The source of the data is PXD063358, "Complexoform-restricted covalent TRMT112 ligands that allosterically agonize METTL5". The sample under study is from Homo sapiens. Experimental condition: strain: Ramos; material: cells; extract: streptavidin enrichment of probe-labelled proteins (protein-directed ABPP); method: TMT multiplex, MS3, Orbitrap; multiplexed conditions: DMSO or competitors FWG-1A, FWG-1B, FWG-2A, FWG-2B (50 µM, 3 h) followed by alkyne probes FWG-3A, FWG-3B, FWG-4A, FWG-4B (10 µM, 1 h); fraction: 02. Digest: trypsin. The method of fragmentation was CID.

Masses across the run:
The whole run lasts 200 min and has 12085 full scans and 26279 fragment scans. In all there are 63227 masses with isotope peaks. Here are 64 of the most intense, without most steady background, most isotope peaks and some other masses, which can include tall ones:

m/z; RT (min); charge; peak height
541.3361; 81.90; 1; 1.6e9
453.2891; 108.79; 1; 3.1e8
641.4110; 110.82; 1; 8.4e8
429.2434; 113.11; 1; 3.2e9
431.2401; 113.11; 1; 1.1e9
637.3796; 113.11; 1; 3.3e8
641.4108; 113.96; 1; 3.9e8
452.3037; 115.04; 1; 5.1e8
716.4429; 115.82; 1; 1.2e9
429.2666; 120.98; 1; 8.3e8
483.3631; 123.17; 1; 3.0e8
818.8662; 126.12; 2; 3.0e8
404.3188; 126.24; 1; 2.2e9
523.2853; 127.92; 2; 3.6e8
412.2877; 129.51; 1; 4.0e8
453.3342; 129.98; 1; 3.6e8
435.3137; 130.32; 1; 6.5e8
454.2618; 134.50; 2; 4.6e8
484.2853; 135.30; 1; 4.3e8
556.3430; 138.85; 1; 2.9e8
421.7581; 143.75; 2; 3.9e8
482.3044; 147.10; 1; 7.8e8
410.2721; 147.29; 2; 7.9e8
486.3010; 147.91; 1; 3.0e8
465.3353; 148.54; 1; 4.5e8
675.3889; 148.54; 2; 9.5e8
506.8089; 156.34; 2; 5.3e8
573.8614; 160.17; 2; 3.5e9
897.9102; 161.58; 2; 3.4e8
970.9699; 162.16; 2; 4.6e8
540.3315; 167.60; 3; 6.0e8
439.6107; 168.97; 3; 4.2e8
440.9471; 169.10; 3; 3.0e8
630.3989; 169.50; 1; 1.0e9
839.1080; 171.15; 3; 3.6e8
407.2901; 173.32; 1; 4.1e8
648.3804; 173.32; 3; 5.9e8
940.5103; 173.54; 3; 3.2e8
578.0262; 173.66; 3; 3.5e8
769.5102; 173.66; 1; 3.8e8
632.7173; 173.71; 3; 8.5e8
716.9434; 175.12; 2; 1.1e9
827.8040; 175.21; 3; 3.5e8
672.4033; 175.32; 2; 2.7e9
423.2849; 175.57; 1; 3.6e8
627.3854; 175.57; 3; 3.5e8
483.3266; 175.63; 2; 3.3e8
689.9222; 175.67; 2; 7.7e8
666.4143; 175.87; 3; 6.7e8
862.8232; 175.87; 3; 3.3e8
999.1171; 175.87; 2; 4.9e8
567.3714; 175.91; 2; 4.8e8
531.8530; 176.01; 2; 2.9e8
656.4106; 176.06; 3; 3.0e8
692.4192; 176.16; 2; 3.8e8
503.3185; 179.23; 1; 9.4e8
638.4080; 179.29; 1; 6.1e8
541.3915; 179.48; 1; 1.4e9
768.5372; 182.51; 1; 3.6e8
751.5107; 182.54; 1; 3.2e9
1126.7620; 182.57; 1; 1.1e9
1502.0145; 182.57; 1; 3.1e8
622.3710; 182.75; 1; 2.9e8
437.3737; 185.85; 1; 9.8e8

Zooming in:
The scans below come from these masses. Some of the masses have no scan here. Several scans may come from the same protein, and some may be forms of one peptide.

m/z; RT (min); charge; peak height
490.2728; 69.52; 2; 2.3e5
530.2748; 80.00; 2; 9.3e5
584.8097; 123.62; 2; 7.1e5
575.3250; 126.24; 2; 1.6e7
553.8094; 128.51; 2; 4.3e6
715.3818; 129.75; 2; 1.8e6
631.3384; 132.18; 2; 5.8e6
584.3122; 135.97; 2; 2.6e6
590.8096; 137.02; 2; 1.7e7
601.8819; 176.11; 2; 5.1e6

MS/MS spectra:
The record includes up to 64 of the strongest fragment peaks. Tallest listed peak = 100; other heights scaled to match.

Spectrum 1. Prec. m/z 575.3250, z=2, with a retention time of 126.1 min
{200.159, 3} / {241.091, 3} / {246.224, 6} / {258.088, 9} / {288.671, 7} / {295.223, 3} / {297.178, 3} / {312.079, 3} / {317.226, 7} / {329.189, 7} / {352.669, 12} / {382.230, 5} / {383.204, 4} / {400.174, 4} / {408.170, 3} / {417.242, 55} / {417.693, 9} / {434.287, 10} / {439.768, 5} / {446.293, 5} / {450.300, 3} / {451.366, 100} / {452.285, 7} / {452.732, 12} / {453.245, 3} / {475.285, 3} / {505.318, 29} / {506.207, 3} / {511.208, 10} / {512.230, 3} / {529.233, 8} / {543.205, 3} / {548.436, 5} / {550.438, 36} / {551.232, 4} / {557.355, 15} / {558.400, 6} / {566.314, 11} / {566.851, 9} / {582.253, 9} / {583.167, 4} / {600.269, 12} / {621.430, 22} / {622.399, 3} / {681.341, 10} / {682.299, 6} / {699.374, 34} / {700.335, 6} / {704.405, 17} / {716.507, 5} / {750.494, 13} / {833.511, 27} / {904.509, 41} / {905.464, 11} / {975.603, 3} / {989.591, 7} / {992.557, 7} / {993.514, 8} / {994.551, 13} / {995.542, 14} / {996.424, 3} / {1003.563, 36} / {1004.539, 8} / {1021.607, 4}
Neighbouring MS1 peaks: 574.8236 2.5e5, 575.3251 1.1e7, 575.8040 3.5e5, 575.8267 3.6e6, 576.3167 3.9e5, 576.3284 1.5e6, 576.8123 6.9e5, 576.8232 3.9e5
Putative IDs:
1) EAAQEAVK[TMTpro], 0.99
From: Heterogeneous nuclear ribonucleoprotein Q (SYNCRIP, O60506) (or a close relative)
Fragment ions:
ion	m/z
b4	400.174
y1-17	434.287
y5^2+	439.768
y6^2+	475.285
b5-18	511.208
b5	529.233
p-18^2+	566.314
b6-18	582.253
b6	600.269
y3	621.430
b7-18	681.341
b7-17	682.299
y4	750.494
y7-17	1003.563

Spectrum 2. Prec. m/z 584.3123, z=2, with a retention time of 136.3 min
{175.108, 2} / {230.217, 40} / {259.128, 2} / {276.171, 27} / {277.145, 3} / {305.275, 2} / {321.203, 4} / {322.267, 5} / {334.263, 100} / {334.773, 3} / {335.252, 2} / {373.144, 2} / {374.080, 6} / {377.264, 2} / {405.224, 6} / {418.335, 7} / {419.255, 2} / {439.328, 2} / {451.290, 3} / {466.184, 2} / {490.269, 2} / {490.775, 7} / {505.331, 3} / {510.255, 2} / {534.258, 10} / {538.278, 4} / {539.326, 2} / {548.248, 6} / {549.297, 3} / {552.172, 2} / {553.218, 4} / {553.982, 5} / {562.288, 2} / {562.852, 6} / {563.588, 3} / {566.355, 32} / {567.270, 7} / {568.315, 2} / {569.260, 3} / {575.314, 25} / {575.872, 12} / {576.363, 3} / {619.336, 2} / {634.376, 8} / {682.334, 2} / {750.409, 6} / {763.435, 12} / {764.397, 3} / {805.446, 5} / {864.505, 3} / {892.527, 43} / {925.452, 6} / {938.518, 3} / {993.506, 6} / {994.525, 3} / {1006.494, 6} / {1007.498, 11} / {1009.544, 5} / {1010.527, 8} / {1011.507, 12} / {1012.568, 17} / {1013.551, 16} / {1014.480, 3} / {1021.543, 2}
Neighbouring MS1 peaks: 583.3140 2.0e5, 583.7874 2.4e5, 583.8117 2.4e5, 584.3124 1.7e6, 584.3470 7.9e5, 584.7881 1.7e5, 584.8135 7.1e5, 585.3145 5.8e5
Putative IDs:
1) [TMTpro]-LSEEETR, 0.99
From: Maternal embryonic leucine zipper kinase (MELK, Q14680)
Fragment ions:
ion	m/z
y4-17^2+	259.128
y2	276.171
y3	405.224
b2	505.331
y4	534.258
p-18^2+	575.314
b3	634.376
b4	763.435
b6	993.506
b6 M+1	994.525

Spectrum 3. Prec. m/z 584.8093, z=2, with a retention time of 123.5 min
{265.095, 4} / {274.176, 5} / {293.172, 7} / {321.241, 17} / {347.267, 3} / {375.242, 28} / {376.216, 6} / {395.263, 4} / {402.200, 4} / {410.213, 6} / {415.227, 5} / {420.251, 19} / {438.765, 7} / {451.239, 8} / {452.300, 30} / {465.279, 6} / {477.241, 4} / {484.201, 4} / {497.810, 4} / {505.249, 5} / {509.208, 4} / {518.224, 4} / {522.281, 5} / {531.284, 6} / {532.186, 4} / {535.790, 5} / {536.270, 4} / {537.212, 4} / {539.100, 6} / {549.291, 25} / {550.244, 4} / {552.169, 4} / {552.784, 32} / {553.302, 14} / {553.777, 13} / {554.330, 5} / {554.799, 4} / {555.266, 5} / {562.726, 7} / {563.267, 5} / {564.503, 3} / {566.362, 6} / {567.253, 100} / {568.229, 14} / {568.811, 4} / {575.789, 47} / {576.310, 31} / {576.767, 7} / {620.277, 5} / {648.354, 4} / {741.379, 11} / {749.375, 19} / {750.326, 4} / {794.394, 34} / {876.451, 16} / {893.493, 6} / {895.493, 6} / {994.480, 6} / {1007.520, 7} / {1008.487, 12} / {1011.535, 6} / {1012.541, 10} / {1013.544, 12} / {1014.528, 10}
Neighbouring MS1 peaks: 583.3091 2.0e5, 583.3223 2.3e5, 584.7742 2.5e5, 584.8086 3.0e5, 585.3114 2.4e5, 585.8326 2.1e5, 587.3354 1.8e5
Putative IDs:
1) [TMTpro]-DGTTDVTR, 0.40
2) [TMTpro]-DEASSVTR, 0.20
3) something unlisted, 0.40
The fragments do not clearly separate these candidates.
Fragment ions, assuming the first:
ion	m/z
y3	375.242
b1	420.251
p-18^2+	575.789
p-17^2+	576.310
y7	749.375
b5	794.394
b6	893.493
b7	994.480

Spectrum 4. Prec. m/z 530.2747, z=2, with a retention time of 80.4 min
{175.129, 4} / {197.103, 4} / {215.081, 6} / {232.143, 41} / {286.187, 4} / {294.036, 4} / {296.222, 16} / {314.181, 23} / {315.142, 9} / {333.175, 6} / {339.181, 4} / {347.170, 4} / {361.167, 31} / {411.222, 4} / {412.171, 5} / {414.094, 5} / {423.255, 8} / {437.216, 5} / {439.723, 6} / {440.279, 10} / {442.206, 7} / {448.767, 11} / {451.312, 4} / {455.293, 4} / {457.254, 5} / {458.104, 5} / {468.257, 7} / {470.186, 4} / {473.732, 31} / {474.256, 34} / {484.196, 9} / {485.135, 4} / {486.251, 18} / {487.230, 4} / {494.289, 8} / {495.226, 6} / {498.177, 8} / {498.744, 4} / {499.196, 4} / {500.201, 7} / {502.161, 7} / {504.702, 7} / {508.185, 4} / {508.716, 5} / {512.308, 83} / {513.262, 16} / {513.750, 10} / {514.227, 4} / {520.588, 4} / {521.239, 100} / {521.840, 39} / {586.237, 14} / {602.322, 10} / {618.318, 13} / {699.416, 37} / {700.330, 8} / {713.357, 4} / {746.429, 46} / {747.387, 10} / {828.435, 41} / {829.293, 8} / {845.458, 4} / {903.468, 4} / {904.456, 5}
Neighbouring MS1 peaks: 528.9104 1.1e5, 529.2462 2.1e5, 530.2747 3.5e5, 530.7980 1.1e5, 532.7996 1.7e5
Putative IDs:
1) [Acetyl]-ATWRRDGR, 0.60
2) something unlisted, 0.40
From: Solute carrier family 25 member 43 (SLC25A43, Q8WUT9), if the peptide is right
Fragment ions:
ion	m/z
y2	232.143
y3	347.170
y4-17	486.251
b6	828.435
y6	845.458

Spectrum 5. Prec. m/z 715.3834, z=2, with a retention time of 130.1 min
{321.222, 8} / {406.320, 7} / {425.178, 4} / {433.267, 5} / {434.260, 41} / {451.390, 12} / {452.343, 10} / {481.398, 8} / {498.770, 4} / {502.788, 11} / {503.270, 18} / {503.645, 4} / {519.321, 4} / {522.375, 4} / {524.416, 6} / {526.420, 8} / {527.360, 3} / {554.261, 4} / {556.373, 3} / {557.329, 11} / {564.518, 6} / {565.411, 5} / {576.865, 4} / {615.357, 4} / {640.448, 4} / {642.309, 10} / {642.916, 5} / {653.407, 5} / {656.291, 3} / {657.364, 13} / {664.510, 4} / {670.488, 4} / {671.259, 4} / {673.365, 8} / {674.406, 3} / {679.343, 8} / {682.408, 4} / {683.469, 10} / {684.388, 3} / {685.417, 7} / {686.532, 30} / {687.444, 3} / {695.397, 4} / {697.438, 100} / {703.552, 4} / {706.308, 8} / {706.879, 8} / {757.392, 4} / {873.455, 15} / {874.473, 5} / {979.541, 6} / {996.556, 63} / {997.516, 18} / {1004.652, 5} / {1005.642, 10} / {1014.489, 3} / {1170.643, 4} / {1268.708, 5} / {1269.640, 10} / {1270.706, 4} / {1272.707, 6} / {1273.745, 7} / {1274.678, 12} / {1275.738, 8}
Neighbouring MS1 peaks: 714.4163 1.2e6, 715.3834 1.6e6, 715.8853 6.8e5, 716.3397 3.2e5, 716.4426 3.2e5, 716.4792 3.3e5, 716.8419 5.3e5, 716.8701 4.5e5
Putative IDs:
1) [TMTpro]-EPPEQELQR, 0.90
From: Retinitis pigmentosa 9 protein (RP9, Q8TA86)
Fragment ions:
ion	m/z
b1	434.260
y8^2+	498.770
y5	673.365
p-17^2+	706.879
b4	757.392
b6-17	997.516
b6	1014.489

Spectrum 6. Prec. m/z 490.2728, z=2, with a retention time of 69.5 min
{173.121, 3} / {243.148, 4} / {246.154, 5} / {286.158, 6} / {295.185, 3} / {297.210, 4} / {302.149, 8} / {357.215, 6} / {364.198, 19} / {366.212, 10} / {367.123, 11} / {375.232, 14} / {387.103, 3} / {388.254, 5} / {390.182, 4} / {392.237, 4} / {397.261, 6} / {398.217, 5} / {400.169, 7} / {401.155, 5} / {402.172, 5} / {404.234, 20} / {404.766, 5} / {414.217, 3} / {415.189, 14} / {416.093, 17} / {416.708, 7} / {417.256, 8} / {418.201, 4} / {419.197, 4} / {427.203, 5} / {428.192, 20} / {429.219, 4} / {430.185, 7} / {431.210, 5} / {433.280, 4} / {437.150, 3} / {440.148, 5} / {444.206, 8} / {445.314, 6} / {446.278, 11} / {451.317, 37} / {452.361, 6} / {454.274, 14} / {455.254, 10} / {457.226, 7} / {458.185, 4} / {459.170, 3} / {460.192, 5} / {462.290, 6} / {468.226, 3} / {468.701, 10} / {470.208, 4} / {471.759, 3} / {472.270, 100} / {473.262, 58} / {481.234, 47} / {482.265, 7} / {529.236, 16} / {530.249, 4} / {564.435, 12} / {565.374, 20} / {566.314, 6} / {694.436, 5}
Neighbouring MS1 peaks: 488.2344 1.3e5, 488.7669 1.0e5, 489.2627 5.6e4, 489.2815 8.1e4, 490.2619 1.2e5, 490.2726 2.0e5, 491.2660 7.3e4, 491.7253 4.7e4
Putative IDs: unidentified

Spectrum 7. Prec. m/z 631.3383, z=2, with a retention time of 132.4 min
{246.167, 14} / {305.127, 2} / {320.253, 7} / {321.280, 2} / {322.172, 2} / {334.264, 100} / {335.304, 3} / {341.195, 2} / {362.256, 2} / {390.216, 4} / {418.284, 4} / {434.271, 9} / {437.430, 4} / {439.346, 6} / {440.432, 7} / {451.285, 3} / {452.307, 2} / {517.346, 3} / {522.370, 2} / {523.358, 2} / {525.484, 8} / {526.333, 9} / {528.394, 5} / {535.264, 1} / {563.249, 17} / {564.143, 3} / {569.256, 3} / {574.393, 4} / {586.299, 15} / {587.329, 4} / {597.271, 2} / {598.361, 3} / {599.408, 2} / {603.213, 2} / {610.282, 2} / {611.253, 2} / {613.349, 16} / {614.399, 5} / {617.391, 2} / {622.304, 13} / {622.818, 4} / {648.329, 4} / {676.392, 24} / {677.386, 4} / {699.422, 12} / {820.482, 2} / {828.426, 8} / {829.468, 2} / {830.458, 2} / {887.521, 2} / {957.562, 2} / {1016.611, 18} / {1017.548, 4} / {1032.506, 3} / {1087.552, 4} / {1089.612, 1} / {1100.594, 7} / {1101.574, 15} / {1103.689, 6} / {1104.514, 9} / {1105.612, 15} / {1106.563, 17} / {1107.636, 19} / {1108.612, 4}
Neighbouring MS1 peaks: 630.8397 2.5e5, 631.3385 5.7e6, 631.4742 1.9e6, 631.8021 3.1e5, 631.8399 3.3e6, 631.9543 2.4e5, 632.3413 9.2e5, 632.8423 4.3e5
Putative IDs:
1) [TMTpro]-EEIPGGEAR, 0.90
From: Gamma-taxilin (TXLNG, Q9NUQ3)
Fragment ions:
ion	m/z
y2	246.167
y7-18^2+	341.195
b1	434.271
y6-17	569.256
y6	586.299
p-17^2+	622.818
b3	676.392
b3 M+1	677.386
y8	828.426
b5	830.458
b8	1087.552

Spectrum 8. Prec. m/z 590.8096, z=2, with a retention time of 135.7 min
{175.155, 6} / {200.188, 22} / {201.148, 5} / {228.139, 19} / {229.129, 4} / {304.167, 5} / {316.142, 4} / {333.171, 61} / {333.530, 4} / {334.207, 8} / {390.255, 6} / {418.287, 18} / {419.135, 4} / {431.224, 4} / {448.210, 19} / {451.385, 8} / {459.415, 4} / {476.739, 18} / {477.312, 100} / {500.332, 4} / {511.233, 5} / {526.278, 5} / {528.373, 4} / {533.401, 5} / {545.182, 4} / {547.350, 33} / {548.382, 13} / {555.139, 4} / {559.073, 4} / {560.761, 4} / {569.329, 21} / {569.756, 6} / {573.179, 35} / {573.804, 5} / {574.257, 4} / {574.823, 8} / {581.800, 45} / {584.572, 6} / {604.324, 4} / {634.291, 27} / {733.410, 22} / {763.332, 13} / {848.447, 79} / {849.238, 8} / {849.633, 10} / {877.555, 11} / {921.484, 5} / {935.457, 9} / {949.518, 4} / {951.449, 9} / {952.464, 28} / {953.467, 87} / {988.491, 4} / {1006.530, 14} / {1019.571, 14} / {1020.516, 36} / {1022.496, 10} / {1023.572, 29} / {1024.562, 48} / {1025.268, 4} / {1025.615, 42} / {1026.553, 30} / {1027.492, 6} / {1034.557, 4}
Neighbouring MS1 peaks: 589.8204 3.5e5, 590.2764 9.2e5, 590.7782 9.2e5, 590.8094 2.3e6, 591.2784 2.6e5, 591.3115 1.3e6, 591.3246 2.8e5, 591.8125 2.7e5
Putative IDs:
1) [TMTpro]-LEGEDSAR, 0.99
From: Phosphoenolpyruvate carboxykinase [GTP], mitochondrial (PCK2, Q16822)
Fragment ions:
ion	m/z
y2-17	229.129
b1	418.287
y4	448.210
b2	547.350
p-18^2+	581.800
y6	634.291
b4	733.410
y7	763.332
b5	848.447
b6	935.457
b7-18	988.491
b7	1006.530

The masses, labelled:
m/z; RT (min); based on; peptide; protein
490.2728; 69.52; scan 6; unknown; -
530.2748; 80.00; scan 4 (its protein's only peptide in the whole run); [Acetyl]-ATWRRDGR (uncertain); SLC25A43, if the peptide is right (rests on one peptide)
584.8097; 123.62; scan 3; [TMTpro]-DGTTDVTR (only a guess); -
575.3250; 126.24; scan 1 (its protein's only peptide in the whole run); EAAQEAVK[TMTpro]; SYNCRIP (or a close relative) (rests on one peptide)
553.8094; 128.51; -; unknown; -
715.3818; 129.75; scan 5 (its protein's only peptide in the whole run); [TMTpro]-EPPEQELQR; RP9 (rests on one peptide)
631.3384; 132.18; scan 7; [TMTpro]-EEIPGGEAR; TXLNG
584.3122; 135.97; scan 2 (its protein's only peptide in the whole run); [TMTpro]-LSEEETR; MELK (rests on one peptide)
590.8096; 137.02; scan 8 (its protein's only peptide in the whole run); [TMTpro]-LEGEDSAR; PCK2 (rests on one peptide)
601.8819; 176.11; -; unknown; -